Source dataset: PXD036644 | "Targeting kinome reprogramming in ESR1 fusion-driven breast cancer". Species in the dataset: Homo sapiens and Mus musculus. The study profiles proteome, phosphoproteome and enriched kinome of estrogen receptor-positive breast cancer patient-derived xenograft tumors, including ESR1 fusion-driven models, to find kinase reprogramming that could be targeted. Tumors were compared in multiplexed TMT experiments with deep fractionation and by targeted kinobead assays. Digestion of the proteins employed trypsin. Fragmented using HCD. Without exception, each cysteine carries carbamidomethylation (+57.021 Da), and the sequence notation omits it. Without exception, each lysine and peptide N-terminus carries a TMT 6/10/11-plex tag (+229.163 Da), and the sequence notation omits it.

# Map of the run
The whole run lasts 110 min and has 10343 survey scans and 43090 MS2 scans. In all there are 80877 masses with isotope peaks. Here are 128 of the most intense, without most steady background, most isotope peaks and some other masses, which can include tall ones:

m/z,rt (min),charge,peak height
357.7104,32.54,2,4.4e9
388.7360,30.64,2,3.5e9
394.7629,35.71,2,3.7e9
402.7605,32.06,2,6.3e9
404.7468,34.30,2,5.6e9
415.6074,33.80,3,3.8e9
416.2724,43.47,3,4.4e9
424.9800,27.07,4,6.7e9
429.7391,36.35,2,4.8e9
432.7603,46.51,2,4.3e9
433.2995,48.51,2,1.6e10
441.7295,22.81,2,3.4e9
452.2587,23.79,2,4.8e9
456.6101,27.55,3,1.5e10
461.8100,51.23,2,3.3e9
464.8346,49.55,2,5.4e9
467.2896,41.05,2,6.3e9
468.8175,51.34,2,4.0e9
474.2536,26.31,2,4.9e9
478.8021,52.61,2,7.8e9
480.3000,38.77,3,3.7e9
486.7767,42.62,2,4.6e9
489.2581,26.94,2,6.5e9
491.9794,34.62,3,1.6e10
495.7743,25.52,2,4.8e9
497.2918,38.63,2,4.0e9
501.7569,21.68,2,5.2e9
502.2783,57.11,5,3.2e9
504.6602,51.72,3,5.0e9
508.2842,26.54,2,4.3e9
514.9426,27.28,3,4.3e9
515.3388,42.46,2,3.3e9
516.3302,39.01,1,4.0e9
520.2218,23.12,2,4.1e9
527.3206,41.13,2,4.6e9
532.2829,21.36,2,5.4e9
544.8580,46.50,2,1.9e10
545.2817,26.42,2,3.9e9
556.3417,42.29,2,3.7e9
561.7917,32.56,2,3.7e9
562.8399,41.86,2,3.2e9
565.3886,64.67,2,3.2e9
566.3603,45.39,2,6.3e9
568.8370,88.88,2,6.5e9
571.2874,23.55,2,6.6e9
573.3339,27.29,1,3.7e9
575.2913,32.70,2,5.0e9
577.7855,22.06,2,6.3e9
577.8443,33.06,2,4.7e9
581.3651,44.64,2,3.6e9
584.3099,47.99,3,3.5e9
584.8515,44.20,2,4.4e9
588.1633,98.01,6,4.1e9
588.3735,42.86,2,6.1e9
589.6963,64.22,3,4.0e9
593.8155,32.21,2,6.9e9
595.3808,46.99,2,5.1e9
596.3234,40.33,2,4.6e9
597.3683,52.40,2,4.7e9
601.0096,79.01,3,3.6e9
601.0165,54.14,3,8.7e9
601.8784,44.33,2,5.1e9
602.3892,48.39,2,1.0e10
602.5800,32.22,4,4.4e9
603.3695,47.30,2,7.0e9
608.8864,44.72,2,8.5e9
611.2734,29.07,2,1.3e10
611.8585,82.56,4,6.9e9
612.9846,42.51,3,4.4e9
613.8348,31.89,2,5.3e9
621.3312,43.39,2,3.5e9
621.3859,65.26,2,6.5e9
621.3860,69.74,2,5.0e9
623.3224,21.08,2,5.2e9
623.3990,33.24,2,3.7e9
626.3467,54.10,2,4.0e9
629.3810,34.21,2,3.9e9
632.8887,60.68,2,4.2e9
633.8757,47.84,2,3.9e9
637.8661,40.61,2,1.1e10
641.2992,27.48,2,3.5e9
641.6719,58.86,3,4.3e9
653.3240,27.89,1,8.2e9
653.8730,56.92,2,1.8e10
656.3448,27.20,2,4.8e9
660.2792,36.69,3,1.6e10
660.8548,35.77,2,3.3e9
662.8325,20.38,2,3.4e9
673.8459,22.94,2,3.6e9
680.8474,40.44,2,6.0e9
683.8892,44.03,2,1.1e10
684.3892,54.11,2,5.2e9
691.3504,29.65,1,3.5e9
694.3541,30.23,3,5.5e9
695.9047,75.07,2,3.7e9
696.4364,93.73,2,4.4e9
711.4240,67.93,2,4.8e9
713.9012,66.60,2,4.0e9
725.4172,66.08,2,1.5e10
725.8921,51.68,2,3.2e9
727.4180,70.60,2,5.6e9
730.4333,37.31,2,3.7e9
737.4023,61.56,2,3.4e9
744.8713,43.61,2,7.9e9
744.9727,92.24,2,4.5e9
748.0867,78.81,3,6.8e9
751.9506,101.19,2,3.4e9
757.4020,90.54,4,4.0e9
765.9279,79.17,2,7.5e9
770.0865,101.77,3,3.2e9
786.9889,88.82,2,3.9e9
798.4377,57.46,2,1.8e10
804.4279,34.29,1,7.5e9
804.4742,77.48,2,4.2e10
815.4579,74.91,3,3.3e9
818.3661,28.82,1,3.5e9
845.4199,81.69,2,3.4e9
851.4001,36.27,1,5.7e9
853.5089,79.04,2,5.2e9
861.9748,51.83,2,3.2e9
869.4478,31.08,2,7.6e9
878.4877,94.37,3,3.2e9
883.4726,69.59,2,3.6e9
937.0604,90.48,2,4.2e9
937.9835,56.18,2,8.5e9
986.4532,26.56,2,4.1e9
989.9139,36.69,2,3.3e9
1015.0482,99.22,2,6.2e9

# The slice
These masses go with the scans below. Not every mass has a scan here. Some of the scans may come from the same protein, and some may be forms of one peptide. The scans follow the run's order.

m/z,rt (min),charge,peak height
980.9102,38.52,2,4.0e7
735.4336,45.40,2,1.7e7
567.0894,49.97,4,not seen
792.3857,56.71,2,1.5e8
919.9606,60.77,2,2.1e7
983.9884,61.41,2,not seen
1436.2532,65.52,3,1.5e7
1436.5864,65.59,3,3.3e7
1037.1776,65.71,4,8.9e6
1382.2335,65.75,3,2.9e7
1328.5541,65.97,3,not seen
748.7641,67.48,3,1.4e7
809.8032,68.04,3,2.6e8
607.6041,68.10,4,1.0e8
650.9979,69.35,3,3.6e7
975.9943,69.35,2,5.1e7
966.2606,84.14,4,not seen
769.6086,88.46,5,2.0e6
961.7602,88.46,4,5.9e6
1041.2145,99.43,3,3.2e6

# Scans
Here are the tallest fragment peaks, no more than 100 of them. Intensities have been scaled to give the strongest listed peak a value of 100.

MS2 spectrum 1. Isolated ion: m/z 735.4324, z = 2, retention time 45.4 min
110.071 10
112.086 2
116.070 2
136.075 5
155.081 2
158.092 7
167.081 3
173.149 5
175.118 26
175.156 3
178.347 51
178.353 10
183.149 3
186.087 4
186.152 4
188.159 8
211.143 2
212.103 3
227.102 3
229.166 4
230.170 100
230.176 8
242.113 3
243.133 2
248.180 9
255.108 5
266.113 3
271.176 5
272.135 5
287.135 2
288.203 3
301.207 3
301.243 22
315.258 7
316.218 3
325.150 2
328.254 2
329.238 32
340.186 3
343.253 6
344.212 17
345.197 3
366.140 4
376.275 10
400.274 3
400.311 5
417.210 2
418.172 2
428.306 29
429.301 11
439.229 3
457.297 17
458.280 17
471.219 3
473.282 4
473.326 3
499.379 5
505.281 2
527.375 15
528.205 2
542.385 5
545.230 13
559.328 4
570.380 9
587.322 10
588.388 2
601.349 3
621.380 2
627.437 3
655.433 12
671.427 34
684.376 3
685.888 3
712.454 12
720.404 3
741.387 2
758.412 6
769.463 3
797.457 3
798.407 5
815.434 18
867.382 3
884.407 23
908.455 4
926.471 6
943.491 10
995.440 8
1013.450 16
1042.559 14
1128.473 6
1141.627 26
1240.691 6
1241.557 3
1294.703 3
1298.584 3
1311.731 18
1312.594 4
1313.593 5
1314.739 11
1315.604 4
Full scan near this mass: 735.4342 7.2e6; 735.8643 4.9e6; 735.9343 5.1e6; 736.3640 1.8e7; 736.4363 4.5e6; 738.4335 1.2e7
Top hit: VVVQGPSTGQLR
Est. probability: 99%
Lower-ranked matches: n/a
Fragment assignments: 175.118 y(1); 288.203 y(2); 473.282 y(4); 758.412 y(7); 815.434 y(8); 943.491 y(9); 1042.559 y(10); 1141.627 y(11); 329.238 b(1); 428.306 b(2); 527.375 b(3); 655.433 b(4); 712.454 b(5); 158.092 y(1)-NH3; 271.176 y(2)-NH3; 741.387 y(7)-NH3; 798.407 y(8)-NH3; 926.471 y(9)-NH3; 301.243 a(1); 400.311 a(2); 499.379 a(3); 627.437 a(4); 242.113 int. GPS; 287.135 int. TGQ; 471.219 int. PSTGQ; 112.086 imm(R-NH3); 230.170 whole tag

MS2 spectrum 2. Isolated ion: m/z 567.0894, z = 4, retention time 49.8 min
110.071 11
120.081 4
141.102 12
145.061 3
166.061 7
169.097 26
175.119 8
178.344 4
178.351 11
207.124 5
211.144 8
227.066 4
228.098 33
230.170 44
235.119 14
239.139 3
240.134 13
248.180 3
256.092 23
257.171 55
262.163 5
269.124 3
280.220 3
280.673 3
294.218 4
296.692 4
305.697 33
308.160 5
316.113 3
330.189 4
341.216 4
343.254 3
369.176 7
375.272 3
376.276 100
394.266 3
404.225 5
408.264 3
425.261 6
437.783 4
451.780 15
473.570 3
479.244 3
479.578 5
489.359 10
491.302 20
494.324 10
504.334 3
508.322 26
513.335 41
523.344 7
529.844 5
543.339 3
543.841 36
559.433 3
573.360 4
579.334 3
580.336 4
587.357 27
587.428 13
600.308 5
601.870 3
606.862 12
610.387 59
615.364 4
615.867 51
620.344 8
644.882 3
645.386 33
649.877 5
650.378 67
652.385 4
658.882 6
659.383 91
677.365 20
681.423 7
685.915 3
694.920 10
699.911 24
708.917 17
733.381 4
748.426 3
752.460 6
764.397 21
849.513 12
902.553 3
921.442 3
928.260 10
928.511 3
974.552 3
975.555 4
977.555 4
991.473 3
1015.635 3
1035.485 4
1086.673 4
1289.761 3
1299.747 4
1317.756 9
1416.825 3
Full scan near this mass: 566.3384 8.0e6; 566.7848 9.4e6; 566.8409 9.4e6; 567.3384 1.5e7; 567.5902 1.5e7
Top hit: KPMSLASGSVPAAPHK
Est. probability: 99%
Lower-ranked matches: n/a
Fragment assignments: 376.276 y(1); 513.335 y(2); 257.171 y(2)²⁺; 610.387 y(3); 305.697 y(3)²⁺; 681.423 y(4); 341.216 y(4)²⁺; 752.460 y(5); 849.513 y(6); 425.261 y(6)²⁺; 587.428 b(1); 294.218 b(1)²⁺; 408.264 b(3)²⁺; 902.553 b(4); 451.780 b(4)²⁺; 1015.635 b(5); 508.322 b(5)²⁺; 1086.673 b(6); 543.841 b(6)²⁺; 587.357 b(7)²⁺; 615.867 b(8)²⁺; 1317.756 b(9); 659.383 b(9)²⁺; 1416.825 b(10); 708.917 b(10)²⁺; 606.862 b(8)-H2O²⁺; 1299.747 b(9)-H2O; 650.378 b(9)-H2O²⁺; 699.911 b(10)-H2O²⁺; 559.433 a(1); 1289.761 a(9); 141.102 int. PA-CO; 145.061 int. SG; 169.097 int. PA; 207.124 int. PH-CO; 235.119 int. PH; 240.134 int. PAA; 110.071 imm(H); 230.170 whole tag

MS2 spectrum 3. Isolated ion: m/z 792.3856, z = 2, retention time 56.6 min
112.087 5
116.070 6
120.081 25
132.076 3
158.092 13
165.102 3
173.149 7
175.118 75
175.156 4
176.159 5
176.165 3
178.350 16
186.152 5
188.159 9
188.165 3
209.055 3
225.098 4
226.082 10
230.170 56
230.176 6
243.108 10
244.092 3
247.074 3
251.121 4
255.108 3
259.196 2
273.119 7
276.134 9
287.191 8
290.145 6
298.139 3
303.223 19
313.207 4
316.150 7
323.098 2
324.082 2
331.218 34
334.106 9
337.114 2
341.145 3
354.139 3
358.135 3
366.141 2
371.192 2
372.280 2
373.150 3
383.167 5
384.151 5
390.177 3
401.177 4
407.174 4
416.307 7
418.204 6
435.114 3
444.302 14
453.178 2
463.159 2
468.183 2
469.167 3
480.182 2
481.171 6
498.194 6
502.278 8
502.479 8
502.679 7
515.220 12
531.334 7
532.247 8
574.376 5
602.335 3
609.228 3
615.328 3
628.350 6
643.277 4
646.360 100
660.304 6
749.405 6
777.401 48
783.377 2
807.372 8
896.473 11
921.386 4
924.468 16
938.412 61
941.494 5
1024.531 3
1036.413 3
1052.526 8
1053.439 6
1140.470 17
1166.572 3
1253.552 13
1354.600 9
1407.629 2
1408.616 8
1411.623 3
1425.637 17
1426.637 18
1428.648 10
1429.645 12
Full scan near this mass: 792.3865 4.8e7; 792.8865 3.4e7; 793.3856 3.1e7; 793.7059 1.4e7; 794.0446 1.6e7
Top hit: TISDMFQNQDR
Est. probability: 99%
Lower-ranked matches: n/a
Fragment assignments: 175.118 y(1); 290.145 y(2); 418.204 y(3); 532.247 y(4); 660.304 y(5); 807.372 y(6); 938.412 y(7); 1053.439 y(8); 1140.470 y(9); 1253.552 y(10); 331.218 b(1); 444.302 b(2); 531.334 b(3); 646.360 b(4); 777.401 b(5); 924.468 b(6); 1052.526 b(7); 1166.572 b(8); 158.092 y(1)-NH3; 273.119 y(2)-NH3; 401.177 y(3)-NH3; 515.220 y(4)-NH3; 643.277 y(5)-NH3; 921.386 y(7)-NH3; 1036.413 y(8)-NH3; 628.350 b(4)-H2O; 303.223 a(1); 416.307 a(2); 749.405 a(5); 896.473 a(6); 1024.531 a(7); 783.377 parent-H2O²⁺; 243.108 int. QN; 244.092 int. QD; 247.074 int. DM; 276.134 int. FQ; 298.139 int. ISD-H2O; 316.150 int. ISD; 334.106 int. SDM; 358.135 int. NQD; 390.177 int. FQN; 407.174 int. MFQ; 481.171 int. SDMF; 112.087 imm(R-NH3); 120.081 imm(F); 230.170 whole tag

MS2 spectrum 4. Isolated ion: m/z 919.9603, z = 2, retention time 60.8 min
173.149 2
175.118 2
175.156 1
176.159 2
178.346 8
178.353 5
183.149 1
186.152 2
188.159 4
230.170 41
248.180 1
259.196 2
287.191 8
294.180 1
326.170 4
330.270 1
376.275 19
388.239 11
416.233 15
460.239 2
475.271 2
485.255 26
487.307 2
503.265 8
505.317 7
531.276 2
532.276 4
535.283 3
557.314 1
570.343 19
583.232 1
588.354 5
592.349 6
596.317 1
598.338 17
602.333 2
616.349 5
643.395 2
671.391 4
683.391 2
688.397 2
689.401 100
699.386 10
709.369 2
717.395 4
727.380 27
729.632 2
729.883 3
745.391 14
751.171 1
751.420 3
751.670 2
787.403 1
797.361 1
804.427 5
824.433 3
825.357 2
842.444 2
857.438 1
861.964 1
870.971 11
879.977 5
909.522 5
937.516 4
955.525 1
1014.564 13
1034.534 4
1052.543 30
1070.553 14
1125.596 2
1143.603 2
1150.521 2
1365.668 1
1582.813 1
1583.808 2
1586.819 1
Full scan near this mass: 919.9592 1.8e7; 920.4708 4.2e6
Top hit: GES(ph)IEPLDPSEK
Est. probability: 95%
Lower-ranked matches: n/a
Fragment assignments: 376.275 y(1); 505.317 y(2); 592.349 y(3); 689.401 y(4); 804.427 y(5); 1014.564 y(7); 1143.603 y(8); 287.191 b(1); 416.233 b(2); 583.232 b(3); 825.357 b(5); 1150.521 b(8); 487.307 y(2)-H2O; 671.391 y(4)-H2O; 787.403 y(5)-NH3; 1125.596 y(8)-H2O; 485.255 b(3)-H3PO4; 598.338 b(4)-H3PO4; 727.380 b(5)-H3PO4; 824.433 b(6)-H3PO4; 937.516 b(7)-H3PO4; 1052.543 b(8)-H3PO4; 1365.668 b(11)-H3PO4; 259.196 a(1); 388.239 a(2); 797.361 a(5); 870.971 parent-H3PO4²⁺; 326.170 int. PLD; 230.170 whole tag

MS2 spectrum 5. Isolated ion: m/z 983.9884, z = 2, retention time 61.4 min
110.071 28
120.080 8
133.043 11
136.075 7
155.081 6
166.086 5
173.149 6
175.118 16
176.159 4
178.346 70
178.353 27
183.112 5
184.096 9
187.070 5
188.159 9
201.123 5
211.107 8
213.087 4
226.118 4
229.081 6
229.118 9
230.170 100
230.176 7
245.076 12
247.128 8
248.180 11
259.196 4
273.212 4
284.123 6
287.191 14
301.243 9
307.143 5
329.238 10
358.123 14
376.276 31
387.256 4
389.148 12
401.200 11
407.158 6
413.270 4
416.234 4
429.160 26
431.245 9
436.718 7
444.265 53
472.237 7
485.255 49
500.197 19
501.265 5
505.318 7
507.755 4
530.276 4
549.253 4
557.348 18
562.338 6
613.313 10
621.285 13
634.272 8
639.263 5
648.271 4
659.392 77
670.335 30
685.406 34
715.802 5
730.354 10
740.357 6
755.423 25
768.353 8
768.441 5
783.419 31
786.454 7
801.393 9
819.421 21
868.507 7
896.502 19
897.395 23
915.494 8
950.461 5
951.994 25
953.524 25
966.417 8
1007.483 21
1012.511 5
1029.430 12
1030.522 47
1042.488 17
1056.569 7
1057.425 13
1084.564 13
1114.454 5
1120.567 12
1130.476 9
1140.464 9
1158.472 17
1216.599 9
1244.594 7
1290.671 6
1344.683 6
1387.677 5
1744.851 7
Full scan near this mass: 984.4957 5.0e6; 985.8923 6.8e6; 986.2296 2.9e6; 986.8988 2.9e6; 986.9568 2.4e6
Top hit: GM(ox)DQGLLGMCPGEK
Est. probability: 90%
Lower-ranked matches: n/a
Fragment assignments: 376.276 y(1); 505.318 y(2); 562.338 y(3); 659.392 y(4); 819.421 y(5); 950.461 y(6); 1007.483 y(7); 1120.567 y(8); 1290.671 y(10); 287.191 b(1); 549.253 b(3); 485.255 b(3)-CH4SO; 613.313 b(4)-CH4SO; 670.335 b(5)-CH4SO; 783.419 b(6)-CH4SO; 896.502 b(7)-CH4SO; 953.524 b(8)-CH4SO; 1084.564 b(9)-CH4SO; 1244.594 b(10)-CH4SO; 259.196 a(1); 951.994 parent-CH4SO²⁺; 133.043 imm(C(cam)); 230.170 whole tag

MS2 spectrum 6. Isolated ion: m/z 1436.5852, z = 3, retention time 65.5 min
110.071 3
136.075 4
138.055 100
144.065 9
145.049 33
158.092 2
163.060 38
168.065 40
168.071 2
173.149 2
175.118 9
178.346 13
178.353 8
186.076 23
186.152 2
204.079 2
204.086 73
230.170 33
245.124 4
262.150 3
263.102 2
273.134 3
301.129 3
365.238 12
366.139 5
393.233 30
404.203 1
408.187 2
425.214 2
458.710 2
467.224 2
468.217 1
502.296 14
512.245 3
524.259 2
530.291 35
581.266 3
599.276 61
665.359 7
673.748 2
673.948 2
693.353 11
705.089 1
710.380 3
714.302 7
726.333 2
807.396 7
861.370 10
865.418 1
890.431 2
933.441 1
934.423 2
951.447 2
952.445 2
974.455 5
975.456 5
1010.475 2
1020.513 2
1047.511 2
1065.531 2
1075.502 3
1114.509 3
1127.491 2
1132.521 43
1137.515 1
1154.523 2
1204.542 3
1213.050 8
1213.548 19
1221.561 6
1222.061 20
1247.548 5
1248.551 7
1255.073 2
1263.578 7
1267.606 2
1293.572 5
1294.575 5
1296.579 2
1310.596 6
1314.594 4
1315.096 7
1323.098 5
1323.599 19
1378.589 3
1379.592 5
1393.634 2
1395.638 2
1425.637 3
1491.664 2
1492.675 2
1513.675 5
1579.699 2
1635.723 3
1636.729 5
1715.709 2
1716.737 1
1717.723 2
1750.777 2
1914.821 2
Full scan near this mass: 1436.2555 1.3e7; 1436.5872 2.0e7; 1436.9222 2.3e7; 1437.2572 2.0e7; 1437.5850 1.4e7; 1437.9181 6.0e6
Top hit: YHYN(HexNAc2Hex9)GSLMDGTLFDSSYSR as its M+1 isotope
Est. probability: 90%
Lower-ranked matches: n/a
Fragment assignments: 175.118 y(1); 262.150 y(2); 425.214 y(3); 512.245 y(4); 599.276 y(5); 714.302 y(6); 861.370 y(7); 974.455 y(8); 1075.502 y(9); 1132.521 y(10); 1247.548 y(11); 1378.589 y(12); 1491.664 y(13); 1635.723 y(15); 393.233 b(1); 530.291 b(2); 693.353 b(3); 807.396 b(4); 404.203 b(4)²⁺; 951.447 b(6); 1310.596 b(9); 158.092 y(1)-NH3; 245.124 y(2)-NH3; 408.187 y(3)-NH3; 581.266 y(5)-H2O; 1114.509 y(10)-H2O; 933.441 b(6)-H2O; 934.423 b(6)-NH3; 467.224 b(6)-H2O²⁺; 1047.511 b(7)-NH3; 524.259 b(7)-NH3²⁺; 1293.572 b(9)-NH3; 365.238 a(1); 502.296 a(2); 665.359 a(3); 138.055 HexNAc fragment oxonium; 144.065 HexNAc fragment oxonium; 168.065 HexNAc-2H2O oxonium; 186.076 HexNAc-H2O oxonium; 204.086 HexNAc oxonium; 366.139 HexHexNAc oxonium; 1221.561 Y0²⁺; 1323.098 Y1²⁺; 263.102 int. FD; 273.134 int. HY-CO; 301.129 int. HY; 110.071 imm(H); 136.075 imm(Y); 230.170 whole tag; 952.445 b(6)+i; 975.456 y(8)+i; 1222.061 Y0²⁺+i; 1248.551 y(11)+i; 1294.575 b(9)-NH3+i; 1323.599 Y1²⁺+i; 1379.592 y(12)+i; 1492.675 y(13)+i; 1636.729 y(15)+i

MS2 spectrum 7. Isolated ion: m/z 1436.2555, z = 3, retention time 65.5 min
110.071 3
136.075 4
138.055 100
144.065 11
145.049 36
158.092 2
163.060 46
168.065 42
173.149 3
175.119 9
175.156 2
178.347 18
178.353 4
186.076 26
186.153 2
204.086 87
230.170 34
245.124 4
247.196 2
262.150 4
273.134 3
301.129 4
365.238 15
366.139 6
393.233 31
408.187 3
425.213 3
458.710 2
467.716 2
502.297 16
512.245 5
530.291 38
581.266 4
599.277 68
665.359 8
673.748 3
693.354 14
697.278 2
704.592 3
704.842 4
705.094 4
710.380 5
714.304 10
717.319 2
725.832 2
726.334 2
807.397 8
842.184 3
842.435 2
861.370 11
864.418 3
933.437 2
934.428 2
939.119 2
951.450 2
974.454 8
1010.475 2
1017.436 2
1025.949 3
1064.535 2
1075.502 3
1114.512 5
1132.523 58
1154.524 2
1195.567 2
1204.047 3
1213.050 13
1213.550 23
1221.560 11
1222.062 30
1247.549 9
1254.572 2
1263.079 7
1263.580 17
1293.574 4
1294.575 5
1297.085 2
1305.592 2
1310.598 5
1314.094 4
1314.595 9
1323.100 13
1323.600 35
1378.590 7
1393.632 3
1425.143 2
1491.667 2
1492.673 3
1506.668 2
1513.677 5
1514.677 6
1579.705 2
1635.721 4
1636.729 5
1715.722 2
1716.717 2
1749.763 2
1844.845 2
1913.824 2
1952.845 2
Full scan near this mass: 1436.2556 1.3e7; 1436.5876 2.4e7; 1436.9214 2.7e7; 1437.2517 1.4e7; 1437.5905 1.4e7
Top hit: YHYN(HexNAc2Hex9)GSLMDGTLFDSSYSR
Est. probability: 90%
Lower-ranked matches: n/a
Fragment assignments: 175.119 y(1); 262.150 y(2); 425.213 y(3); 512.245 y(4); 599.277 y(5); 714.304 y(6); 861.370 y(7); 974.454 y(8); 1075.502 y(9); 1132.523 y(10); 1247.549 y(11); 1378.590 y(12); 1491.667 y(13); 1635.721 y(15); 1749.763 y(16); 393.233 b(1); 530.291 b(2); 693.354 b(3); 807.397 b(4); 864.418 b(5); 951.450 b(6); 1064.535 b(7); 1195.567 b(8); 1310.598 b(9); 158.092 y(1)-NH3; 245.124 y(2)-NH3; 408.187 y(3)-NH3; 581.266 y(5)-H2O; 697.278 y(6)-NH3; 1114.512 y(10)-H2O; 933.437 b(6)-H2O; 934.428 b(6)-NH3; 467.716 b(6)-NH3²⁺; 1293.574 b(9)-NH3; 725.832 b(11)-H2O²⁺; 365.238 a(1); 502.297 a(2); 665.359 a(3); 138.055 HexNAc fragment oxonium; 144.065 HexNAc fragment oxonium; 168.065 HexNAc-2H2O oxonium; 186.076 HexNAc-H2O oxonium; 204.086 HexNAc oxonium; 366.139 HexHexNAc oxonium; 1221.560 Y0²⁺; 1323.100 Y1²⁺; 273.134 int. HY-CO; 301.129 int. HY; 110.071 imm(H); 136.075 imm(Y); 230.170 whole tag; 726.334 b(11)-H2O²⁺+i; 1222.062 Y0²⁺+i; 1294.575 b(9)-NH3+i; 1323.600 Y1²⁺+i; 1492.673 y(13)+i; 1636.729 y(15)+i

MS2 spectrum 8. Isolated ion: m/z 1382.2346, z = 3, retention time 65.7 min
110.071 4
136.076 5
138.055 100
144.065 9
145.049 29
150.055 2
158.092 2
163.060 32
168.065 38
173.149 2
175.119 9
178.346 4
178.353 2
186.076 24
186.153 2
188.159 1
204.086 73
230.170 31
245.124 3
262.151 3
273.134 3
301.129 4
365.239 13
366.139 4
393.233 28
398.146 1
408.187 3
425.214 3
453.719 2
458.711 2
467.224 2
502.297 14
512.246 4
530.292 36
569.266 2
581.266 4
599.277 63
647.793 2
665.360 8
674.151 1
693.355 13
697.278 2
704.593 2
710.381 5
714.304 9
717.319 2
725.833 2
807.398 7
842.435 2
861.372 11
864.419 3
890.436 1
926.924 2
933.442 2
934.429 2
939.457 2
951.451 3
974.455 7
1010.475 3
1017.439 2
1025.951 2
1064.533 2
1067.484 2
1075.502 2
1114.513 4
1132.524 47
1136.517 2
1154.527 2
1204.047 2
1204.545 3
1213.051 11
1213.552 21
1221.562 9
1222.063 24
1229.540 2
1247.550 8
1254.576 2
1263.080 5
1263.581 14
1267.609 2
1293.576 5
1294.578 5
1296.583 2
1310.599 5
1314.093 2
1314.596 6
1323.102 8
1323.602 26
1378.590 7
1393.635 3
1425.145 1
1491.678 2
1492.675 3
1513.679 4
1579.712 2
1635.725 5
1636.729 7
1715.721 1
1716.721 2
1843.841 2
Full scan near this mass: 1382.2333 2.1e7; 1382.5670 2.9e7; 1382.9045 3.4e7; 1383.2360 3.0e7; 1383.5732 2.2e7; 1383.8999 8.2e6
Top hit: YHYN(HexNAc2Hex8)GSLMDGTLFDSSYSR
Est. probability: 90%
Lower-ranked matches: n/a
Fragment assignments: 175.119 y(1); 262.151 y(2); 425.214 y(3); 512.246 y(4); 599.277 y(5); 714.304 y(6); 861.372 y(7); 974.455 y(8); 1075.502 y(9); 1132.524 y(10); 1247.550 y(11); 1378.590 y(12); 1491.678 y(13); 1635.725 y(15); 393.233 b(1); 530.292 b(2); 693.355 b(3); 807.398 b(4); 864.419 b(5); 951.451 b(6); 1064.533 b(7); 1310.599 b(9); 1843.841 b(14); 158.092 y(1)-NH3; 245.124 y(2)-NH3; 408.187 y(3)-NH3; 581.266 y(5)-H2O; 697.278 y(6)-NH3; 1114.513 y(10)-H2O; 1229.540 y(11)-H2O; 933.442 b(6)-H2O; 934.429 b(6)-NH3; 467.224 b(6)-H2O²⁺; 1293.576 b(9)-NH3; 725.833 b(11)-H2O²⁺; 365.239 a(1); 502.297 a(2); 665.360 a(3); 138.055 HexNAc fragment oxonium; 144.065 HexNAc fragment oxonium; 168.065 HexNAc-2H2O oxonium; 186.076 HexNAc-H2O oxonium; 204.086 HexNAc oxonium; 366.139 HexHexNAc oxonium; 1221.562 Y0²⁺; 1323.102 Y1²⁺; 273.134 int. HY-CO; 301.129 int. HY; 110.071 imm(H); 136.076 imm(Y); 230.170 whole tag; 1222.063 Y0²⁺+i; 1294.578 b(9)-NH3+i; 1492.675 y(13)+i; 1636.729 y(15)+i

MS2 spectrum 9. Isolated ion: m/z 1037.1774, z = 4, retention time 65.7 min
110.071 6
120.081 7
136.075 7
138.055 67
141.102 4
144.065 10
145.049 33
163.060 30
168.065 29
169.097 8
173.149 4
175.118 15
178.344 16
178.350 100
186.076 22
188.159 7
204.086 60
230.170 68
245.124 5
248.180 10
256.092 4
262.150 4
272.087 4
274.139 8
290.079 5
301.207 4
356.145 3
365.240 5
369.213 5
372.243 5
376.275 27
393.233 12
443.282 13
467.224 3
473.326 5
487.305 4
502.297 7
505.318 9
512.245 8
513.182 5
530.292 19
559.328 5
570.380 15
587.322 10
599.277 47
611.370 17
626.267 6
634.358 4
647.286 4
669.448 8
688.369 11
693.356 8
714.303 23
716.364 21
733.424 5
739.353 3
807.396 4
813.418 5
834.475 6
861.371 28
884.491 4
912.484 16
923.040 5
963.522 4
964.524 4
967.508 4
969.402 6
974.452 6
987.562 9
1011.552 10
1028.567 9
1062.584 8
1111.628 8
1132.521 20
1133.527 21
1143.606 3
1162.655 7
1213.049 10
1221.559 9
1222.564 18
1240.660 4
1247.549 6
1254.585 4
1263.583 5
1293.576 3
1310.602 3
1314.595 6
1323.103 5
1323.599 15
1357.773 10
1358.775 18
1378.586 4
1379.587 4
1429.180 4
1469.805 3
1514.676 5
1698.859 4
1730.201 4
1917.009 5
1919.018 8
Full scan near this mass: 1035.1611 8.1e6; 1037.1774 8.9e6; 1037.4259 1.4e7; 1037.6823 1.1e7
Top hit: YHYN(HexNAc2Hex8)GSLMDGTLFDSSYSR as its M+1 isotope
Est. probability: 90%
Lower-ranked matches: n/a
Fragment assignments: 175.118 y(1); 262.150 y(2); 512.245 y(4); 599.277 y(5); 714.303 y(6); 861.371 y(7); 974.452 y(8); 1132.521 y(10); 1247.549 y(11); 1378.586 y(12); 393.233 b(1); 530.292 b(2); 693.356 b(3); 807.396 b(4); 1310.602 b(9); 245.124 y(2)-NH3; 467.224 b(6)-H2O²⁺; 1293.576 b(9)-NH3; 647.286 b(9)-NH3²⁺; 365.240 a(1); 502.297 a(2); 138.055 HexNAc fragment oxonium; 144.065 HexNAc fragment oxonium; 168.065 HexNAc-2H2O oxonium; 186.076 HexNAc-H2O oxonium; 204.086 HexNAc oxonium; 1221.559 Y0²⁺; 1323.103 Y1²⁺; 110.071 imm(H); 120.081 imm(F); 136.075 imm(Y); 230.170 whole tag; 1133.527 y(10)+i; 1323.599 Y1²⁺+i; 1379.587 y(12)+i

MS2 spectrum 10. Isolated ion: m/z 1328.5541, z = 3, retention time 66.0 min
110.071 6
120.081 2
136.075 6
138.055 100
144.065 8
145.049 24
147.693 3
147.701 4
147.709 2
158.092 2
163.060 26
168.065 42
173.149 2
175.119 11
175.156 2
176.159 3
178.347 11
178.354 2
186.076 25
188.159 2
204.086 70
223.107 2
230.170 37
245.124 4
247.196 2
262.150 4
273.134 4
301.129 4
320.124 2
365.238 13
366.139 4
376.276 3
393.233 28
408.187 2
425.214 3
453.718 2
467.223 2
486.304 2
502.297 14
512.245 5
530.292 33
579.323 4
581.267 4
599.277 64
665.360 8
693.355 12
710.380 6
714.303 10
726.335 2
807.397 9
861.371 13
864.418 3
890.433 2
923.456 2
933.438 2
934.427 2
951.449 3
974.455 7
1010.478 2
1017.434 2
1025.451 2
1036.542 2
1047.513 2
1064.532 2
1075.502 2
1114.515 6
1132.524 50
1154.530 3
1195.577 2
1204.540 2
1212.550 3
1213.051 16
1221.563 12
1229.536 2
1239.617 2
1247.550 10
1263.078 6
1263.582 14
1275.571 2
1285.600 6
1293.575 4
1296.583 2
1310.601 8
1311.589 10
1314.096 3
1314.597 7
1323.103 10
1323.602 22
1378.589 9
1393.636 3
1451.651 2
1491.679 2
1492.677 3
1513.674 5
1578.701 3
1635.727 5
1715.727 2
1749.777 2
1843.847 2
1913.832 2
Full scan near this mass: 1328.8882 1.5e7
Top hit: YHYN(HexNAc2Hex7)GSLMDGTLFDSSYSR as its M+1 isotope
Est. probability: 90%
Lower-ranked matches: n/a
Fragment assignments: 175.119 y(1); 262.150 y(2); 425.214 y(3); 512.245 y(4); 599.277 y(5); 714.303 y(6); 861.371 y(7); 974.455 y(8); 1075.502 y(9); 1132.524 y(10); 1247.550 y(11); 1378.589 y(12); 1491.679 y(13); 1578.701 y(14); 1635.727 y(15); 1749.777 y(16); 1025.451 y(18)²⁺; 393.233 b(1); 530.292 b(2); 693.355 b(3); 807.397 b(4); 864.418 b(5); 951.449 b(6); 1064.532 b(7); 1195.577 b(8); 1310.601 b(9); 1843.847 b(14); 158.092 y(1)-NH3; 245.124 y(2)-NH3; 408.187 y(3)-NH3; 581.267 y(5)-H2O; 1114.515 y(10)-H2O; 1229.536 y(11)-H2O; 933.438 b(6)-H2O; 934.427 b(6)-NH3; 467.223 b(6)-H2O²⁺; 1047.513 b(7)-NH3; 1293.575 b(9)-NH3; 1451.651 b(11)-NH3; 365.238 a(1); 502.297 a(2); 665.360 a(3); 923.456 a(6); 1036.542 a(7); 138.055 HexNAc fragment oxonium; 144.065 HexNAc fragment oxonium; 168.065 HexNAc-2H2O oxonium; 186.076 HexNAc-H2O oxonium; 204.086 HexNAc oxonium; 366.139 HexHexNAc oxonium; 1221.563 Y0²⁺; 1323.103 Y1²⁺; 273.134 int. HY-CO; 301.129 int. HY; 110.071 imm(H); 120.081 imm(F); 136.075 imm(Y); 230.170 whole tag; 1323.602 Y1²⁺+i; 1492.677 y(13)+i

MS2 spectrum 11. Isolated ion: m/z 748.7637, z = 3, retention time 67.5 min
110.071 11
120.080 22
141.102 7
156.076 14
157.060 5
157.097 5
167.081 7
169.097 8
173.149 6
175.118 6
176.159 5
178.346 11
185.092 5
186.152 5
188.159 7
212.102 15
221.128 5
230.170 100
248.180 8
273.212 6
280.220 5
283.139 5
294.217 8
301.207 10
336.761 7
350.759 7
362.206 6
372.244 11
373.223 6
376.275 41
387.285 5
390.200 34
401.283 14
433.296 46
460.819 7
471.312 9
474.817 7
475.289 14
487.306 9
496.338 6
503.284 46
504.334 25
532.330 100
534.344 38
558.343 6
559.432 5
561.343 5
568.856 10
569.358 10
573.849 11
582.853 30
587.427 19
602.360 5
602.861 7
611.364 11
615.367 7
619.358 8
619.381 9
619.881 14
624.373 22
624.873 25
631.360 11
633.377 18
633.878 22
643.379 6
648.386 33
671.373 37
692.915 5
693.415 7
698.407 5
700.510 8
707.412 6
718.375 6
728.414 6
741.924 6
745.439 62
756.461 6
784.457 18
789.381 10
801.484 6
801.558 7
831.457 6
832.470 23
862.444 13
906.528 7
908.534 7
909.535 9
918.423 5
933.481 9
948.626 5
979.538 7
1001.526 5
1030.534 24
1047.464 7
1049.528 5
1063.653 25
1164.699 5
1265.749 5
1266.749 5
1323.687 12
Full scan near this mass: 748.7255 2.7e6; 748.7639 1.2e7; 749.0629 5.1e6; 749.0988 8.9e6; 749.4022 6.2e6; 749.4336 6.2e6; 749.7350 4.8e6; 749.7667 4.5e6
Top hit: KLTFDTTFSPNTGK
Est. probability: 99%
Lower-ranked matches: n/a
Fragment assignments: 376.275 y(1); 433.296 y(2); 534.344 y(3); 648.386 y(4); 745.439 y(5); 373.223 y(5)²⁺; 832.470 y(6); 979.538 y(7); 587.427 b(1); 294.217 b(1)²⁺; 700.510 b(2); 350.759 b(2)²⁺; 801.558 b(3); 401.283 b(3)²⁺; 948.626 b(4); 474.817 b(4)²⁺; 1063.653 b(5); 532.330 b(5)²⁺; 1164.699 b(6); 582.853 b(6)²⁺; 1265.749 b(7); 633.377 b(7)²⁺; 631.360 y(4)-NH3; 728.414 y(5)-NH3; 573.849 b(6)-H2O²⁺; 624.373 b(7)-H2O²⁺; 559.432 a(1); 157.097 int. SP-CO; 167.081 int. SP-H2O; 185.092 int. SP; 212.102 int. PN; 362.206 int. LTF; 120.080 imm(F); 230.170 whole tag; 624.873 b(7)-H2O²⁺+i; 633.878 b(7)²⁺+i; 1266.749 b(7)+i

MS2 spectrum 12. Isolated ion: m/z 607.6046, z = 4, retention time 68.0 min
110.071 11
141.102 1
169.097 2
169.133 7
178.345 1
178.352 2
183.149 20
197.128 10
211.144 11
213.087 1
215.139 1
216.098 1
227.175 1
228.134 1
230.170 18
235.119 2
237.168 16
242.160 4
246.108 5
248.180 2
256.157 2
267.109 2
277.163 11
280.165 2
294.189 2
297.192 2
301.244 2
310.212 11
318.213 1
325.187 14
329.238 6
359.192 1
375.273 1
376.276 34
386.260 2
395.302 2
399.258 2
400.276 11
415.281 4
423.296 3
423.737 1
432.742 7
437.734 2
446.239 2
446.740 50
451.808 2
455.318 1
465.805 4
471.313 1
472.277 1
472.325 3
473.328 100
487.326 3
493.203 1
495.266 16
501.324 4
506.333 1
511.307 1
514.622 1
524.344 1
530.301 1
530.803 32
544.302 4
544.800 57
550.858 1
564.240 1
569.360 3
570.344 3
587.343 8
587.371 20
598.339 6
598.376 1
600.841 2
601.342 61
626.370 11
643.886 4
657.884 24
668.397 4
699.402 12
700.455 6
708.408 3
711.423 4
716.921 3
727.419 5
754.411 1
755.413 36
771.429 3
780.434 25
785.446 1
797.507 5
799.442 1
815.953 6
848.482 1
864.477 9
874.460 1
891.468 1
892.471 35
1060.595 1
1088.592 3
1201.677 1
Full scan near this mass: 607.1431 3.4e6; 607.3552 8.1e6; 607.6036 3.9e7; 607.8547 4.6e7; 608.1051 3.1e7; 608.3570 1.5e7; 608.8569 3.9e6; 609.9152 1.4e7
Top hit: VAPEEHPILLTEAPLNPK as its M+1 isotope
Est. probability: 99%
Lower-ranked matches: n/a
Fragment assignments: 376.276 y(1); 473.328 y(2); 237.168 y(2)²⁺; 587.371 y(3); 294.189 y(3)²⁺; 700.455 y(4); 797.507 y(5); 399.258 y(5)²⁺; 329.238 b(1); 400.276 b(2); 626.370 b(4); 755.413 b(5); 892.471 b(6); 446.740 b(6)²⁺; 495.266 b(7)²⁺; 455.318 y(2)-H2O; 569.360 y(3)-H2O; 570.344 y(3)-NH3; 874.460 b(6)-H2O; 437.734 b(6)-H2O²⁺; 301.244 a(1); 598.376 a(4); 727.419 a(5); 864.477 a(6); 141.102 int. AP-CO; 169.097 int. AP; 183.149 int. PI-CO; 197.128 int. LT-H2O; 211.144 int. PI; 215.139 int. LT; 227.175 int. IL; 228.134 int. LN; 235.119 int. HP; 267.109 int. EH; 325.187 int. PLN; 493.203 int. PEEH; 110.071 imm(H); 230.170 whole tag

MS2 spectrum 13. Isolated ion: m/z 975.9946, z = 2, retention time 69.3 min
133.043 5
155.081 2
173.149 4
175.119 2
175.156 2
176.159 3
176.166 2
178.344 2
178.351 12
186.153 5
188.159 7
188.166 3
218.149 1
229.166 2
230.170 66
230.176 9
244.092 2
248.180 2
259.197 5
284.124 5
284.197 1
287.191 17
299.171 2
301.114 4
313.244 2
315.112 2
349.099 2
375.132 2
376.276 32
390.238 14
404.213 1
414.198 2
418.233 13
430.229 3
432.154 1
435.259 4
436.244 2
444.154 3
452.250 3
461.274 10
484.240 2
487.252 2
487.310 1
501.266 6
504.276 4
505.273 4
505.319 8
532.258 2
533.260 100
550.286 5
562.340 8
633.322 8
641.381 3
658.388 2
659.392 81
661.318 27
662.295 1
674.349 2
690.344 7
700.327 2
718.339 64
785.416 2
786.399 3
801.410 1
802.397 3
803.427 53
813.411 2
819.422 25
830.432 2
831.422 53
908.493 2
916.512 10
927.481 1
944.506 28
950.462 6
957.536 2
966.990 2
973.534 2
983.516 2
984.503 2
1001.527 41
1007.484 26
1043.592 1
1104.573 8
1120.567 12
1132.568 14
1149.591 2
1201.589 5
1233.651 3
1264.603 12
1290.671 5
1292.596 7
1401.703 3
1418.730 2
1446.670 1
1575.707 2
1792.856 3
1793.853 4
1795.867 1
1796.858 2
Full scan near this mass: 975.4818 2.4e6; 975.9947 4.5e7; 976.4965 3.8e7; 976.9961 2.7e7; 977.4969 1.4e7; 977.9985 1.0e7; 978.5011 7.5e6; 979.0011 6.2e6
Against scan 5, this peptide measures about 15.99 Da lighter. The peaks in common include that scan's y(2), y(3), y(4), y(5), y(6), y(7), y(8) and y(10). Moved by the same mass: that scan's b(3) to 533.260.
Top hit: GMDQGLLGMCPGEK
Est. probability: 99%
Lower-ranked matches: n/a
Fragment assignments: 376.276 y(1); 505.319 y(2); 562.340 y(3); 659.392 y(4); 819.422 y(5); 950.462 y(6); 1007.484 y(7); 1120.567 y(8); 1233.651 y(9); 1290.671 y(10); 1418.730 y(11); 287.191 b(1); 418.233 b(2); 533.260 b(3); 661.318 b(4); 718.339 b(5); 831.422 b(6); 944.506 b(7); 1001.527 b(8); 1132.568 b(9); 1292.596 b(10); 1446.670 b(12); 1575.707 b(13); 487.310 y(2)-H2O; 641.381 y(4)-H2O; 801.410 y(5)-H2O; 802.397 y(5)-NH3; 1401.703 y(11)-NH3; 700.327 b(5)-H2O; 813.411 b(6)-H2O; 927.481 b(7)-NH3; 983.516 b(8)-H2O; 984.503 b(8)-NH3; 259.197 a(1); 390.238 a(2); 633.322 a(4); 690.344 a(5); 803.427 a(6); 916.512 a(7); 973.534 a(8); 1104.573 a(9); 1264.603 a(10); 966.990 parent-H2O²⁺; 155.081 int. PG; 244.092 int. DQ; 284.124 int. PGE; 284.197 int. GLL; 299.171 int. QGL; 301.114 int. DQG; 315.112 int. CPG; 349.099 int. GMC; 375.132 int. MDQ; 414.198 int. DQGL; 432.154 int. MDQG; 444.154 int. CPGE; 133.043 imm(C(cam)); 230.170 whole tag

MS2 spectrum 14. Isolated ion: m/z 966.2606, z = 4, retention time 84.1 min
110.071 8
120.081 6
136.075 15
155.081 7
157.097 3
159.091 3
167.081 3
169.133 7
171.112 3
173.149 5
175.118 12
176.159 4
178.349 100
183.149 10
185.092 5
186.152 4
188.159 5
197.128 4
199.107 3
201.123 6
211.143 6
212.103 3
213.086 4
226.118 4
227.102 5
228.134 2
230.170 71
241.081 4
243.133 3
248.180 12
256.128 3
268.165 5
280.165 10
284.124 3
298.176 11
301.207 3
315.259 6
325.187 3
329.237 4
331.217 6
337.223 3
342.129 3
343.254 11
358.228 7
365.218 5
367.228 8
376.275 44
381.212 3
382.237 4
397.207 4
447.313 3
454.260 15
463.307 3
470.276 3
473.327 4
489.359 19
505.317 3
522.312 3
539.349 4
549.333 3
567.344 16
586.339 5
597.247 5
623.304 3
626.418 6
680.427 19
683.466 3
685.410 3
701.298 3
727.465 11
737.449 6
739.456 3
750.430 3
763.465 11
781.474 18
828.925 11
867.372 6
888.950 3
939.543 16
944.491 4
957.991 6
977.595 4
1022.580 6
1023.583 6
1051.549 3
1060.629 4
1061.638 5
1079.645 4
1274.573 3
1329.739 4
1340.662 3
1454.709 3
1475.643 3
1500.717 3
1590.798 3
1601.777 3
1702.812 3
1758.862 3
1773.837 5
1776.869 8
Top hit: HSLLTPVTPLSPP(ox)GLEEEDVNGYVMPDTHLK as its M+2 isotope
Est. probability: 55%
Lower-ranked matches: HSLLTPVTPLSPPGLEEEDVNGYVM(ox)PDTHLK as its M+2 isotope (prob. 25%)
Fragment assignments (first sequence): 376.275 y(1); 489.359 y(2); 626.418 y(3); 727.465 y(4); 939.543 y(6); 470.276 y(6)²⁺; 1590.798 y(27)²⁺; 367.228 b(1); 454.260 b(2); 567.344 b(3); 680.427 b(4); 781.474 b(5); 977.595 b(7); 549.333 b(3)-H2O; 763.465 b(5)-H2O; 382.237 b(5)-H2O²⁺; 1060.629 b(8)-H2O; 539.349 a(3); 280.165 int. TPV-H2O; 298.176 int. TPV; 381.212 int. PP(ox)GL; 110.071 imm(H); 136.075 imm(Y); 230.170 whole tag; 1061.638 b(8)-H2O+i

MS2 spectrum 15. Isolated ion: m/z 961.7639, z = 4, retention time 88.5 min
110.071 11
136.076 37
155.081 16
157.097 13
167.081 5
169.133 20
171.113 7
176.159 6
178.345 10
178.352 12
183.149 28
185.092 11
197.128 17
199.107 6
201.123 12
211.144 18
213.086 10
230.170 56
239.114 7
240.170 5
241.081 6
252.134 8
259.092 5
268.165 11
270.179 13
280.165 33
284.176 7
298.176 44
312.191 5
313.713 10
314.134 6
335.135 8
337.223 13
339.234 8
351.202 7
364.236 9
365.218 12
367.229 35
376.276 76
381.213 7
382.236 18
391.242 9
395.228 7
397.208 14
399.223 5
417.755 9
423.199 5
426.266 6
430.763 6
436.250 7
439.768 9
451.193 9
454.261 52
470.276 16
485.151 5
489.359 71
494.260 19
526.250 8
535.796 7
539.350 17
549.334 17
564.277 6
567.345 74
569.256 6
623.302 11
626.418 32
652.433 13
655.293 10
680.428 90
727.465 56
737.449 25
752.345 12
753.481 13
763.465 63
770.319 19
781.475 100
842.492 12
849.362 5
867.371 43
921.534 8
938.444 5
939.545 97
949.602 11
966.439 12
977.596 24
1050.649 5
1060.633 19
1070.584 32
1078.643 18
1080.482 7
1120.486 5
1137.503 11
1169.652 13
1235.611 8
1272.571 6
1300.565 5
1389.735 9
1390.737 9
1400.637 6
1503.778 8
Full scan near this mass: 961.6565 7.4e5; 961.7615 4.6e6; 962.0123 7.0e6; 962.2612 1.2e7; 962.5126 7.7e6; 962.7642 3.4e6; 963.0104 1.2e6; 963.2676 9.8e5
Top hit: HSLLTPVTPLSPPGLEEEDVNGYVMPDTHLK
Est. probability: 99%
Lower-ranked matches: n/a
Fragment assignments: 376.276 y(1); 489.359 y(2); 626.418 y(3); 313.713 y(3)²⁺; 727.465 y(4); 364.236 y(4)²⁺; 842.492 y(5); 939.545 y(6); 470.276 y(6)²⁺; 1070.584 y(7); 535.796 y(7)²⁺; 1169.652 y(8); 1389.735 y(10); 1503.778 y(11); 367.229 b(1); 454.261 b(2); 567.345 b(3); 284.176 b(3)²⁺; 680.428 b(4); 781.475 b(5); 391.242 b(5)²⁺; 439.768 b(6)²⁺; 977.596 b(7); 1078.643 b(8); 921.534 y(6)-H2O; 436.250 b(2)-H2O; 549.334 b(3)-H2O; 763.465 b(5)-H2O; 382.236 b(5)-H2O²⁺; 430.763 b(6)-H2O²⁺; 1060.633 b(8)-H2O; 339.234 a(1); 426.266 a(2); 539.350 a(3); 652.433 a(4); 753.481 a(5); 949.602 a(7); 1050.649 a(8); 155.081 int. PG; 157.097 int. SP-CO; 167.081 int. SP-H2O; 169.133 int. PV-CO; 171.113 int. GL; 183.149 int. PL-CO; 185.092 int. SP; 197.128 int. PV; 199.107 int. TP; 201.123 int. SL; 211.144 int. PL; 213.086 int. PD; 239.114 int. TH; 241.081 int. EE-H2O; 252.134 int. PPG; 259.092 int. EE; 268.165 int. PGL; 280.165 int. TPV-H2O; 298.176 int. TPV; 312.191 int. LTP; 314.134 int. PDT; 335.135 int. NGY; 365.218 int. PPGL; 395.228 int. PVTP; 397.208 int. PGLE; 399.223 int. TPVT; 451.193 int. PDTH; 494.260 int. PPGLE; 526.250 int. PGLEE; 564.277 int. PDTHL; 623.302 int. PPGLEE; 655.293 int. PGLEEE; 110.071 imm(H); 136.076 imm(Y); 230.170 whole tag; 1390.737 y(10)+i

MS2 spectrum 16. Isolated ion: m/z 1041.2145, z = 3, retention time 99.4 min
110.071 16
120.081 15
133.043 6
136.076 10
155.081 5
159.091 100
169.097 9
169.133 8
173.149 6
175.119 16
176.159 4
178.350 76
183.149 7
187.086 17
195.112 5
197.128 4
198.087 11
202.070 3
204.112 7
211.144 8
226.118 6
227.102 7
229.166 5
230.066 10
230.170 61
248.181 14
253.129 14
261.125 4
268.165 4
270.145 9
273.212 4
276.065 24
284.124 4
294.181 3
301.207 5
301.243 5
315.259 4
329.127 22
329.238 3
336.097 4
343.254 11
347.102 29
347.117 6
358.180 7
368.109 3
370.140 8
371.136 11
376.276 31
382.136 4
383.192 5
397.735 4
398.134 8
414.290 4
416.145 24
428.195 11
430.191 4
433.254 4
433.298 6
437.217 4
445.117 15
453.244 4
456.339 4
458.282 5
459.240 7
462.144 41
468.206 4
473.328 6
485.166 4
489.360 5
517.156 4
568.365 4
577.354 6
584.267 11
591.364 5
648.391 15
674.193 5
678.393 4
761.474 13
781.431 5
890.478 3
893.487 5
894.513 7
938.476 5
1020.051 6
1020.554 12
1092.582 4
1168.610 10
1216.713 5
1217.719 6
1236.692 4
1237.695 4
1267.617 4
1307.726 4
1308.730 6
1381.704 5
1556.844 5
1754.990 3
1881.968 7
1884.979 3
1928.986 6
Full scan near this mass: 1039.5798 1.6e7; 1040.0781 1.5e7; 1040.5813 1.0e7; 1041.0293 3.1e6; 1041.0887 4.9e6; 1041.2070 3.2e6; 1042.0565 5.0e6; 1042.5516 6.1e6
Top hit: not identified

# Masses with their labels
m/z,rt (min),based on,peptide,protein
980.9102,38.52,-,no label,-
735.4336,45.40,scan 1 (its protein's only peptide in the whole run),VVVQGPSTGQLR,Aftph (rests on one peptide)
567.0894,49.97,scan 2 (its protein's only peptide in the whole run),KPMSLASGSVPAAPHK,Map4 (rests on one peptide)
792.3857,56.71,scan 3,TISDMFQNQDR,Fkbp10
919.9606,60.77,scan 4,GES(ph)IEPLDPSEK,ERBB3
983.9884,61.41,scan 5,GM(ox)DQGLLGMCPGEK,Fkbp10
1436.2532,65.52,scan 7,YHYN(HexNAc2Hex9)GSLMDGTLFDSSYSR,Fkbp10
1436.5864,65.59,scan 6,YHYN(HexNAc2Hex9)GSLMDGTLFDSSYSR as its M+1 isotope,Fkbp10
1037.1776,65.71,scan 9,YHYN(HexNAc2Hex8)GSLMDGTLFDSSYSR as its M+1 isotope,Fkbp10
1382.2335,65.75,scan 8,YHYN(HexNAc2Hex8)GSLMDGTLFDSSYSR,Fkbp10
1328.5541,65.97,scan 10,YHYN(HexNAc2Hex7)GSLMDGTLFDSSYSR as its M+1 isotope,Fkbp10
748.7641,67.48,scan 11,KLTFDTTFSPNTGK,VDAC2
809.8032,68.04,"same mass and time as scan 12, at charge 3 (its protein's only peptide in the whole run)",VAPEEHPILLTEAPLNPK as its M+1 isotope,POTEE (or a close relative) (rests on one peptide)
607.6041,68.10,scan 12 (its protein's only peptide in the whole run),VAPEEHPILLTEAPLNPK as its M+1 isotope,POTEE (or a close relative) (rests on one peptide)
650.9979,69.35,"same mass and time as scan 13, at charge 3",GMDQGLLGMCPGEK,Fkbp10
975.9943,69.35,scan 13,GMDQGLLGMCPGEK,Fkbp10
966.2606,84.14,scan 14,HSLLTPVTPLSPP(ox)GLEEEDVNGYVMPDTHLK as its M+2 isotope (uncertain),"ERBB3, if the peptide is right"
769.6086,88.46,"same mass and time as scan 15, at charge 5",HSLLTPVTPLSPPGLEEEDVNGYVMPDTHLK,ERBB3
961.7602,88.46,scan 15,HSLLTPVTPLSPPGLEEEDVNGYVMPDTHLK,ERBB3
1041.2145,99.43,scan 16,no label,-

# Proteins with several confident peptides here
- Scans 3, 5, 6, 7, 8, 9, 10 and 13: 3 peptides of Peptidyl-prolyl cis-trans isomerase FKBP10 (Fkbp10, Q61576, Mus musculus). These scans cover residues 212-225, 290-308 and 545-555 of its 581 residues.
- Scans 4 and 15: 2 peptides of Receptor tyrosine-protein kinase erbB-3 (ERBB3, P21860, Homo sapiens). These scans cover residues 684-695 and 1137-1167 of its 1342 residues. Scan 14 may belong here too.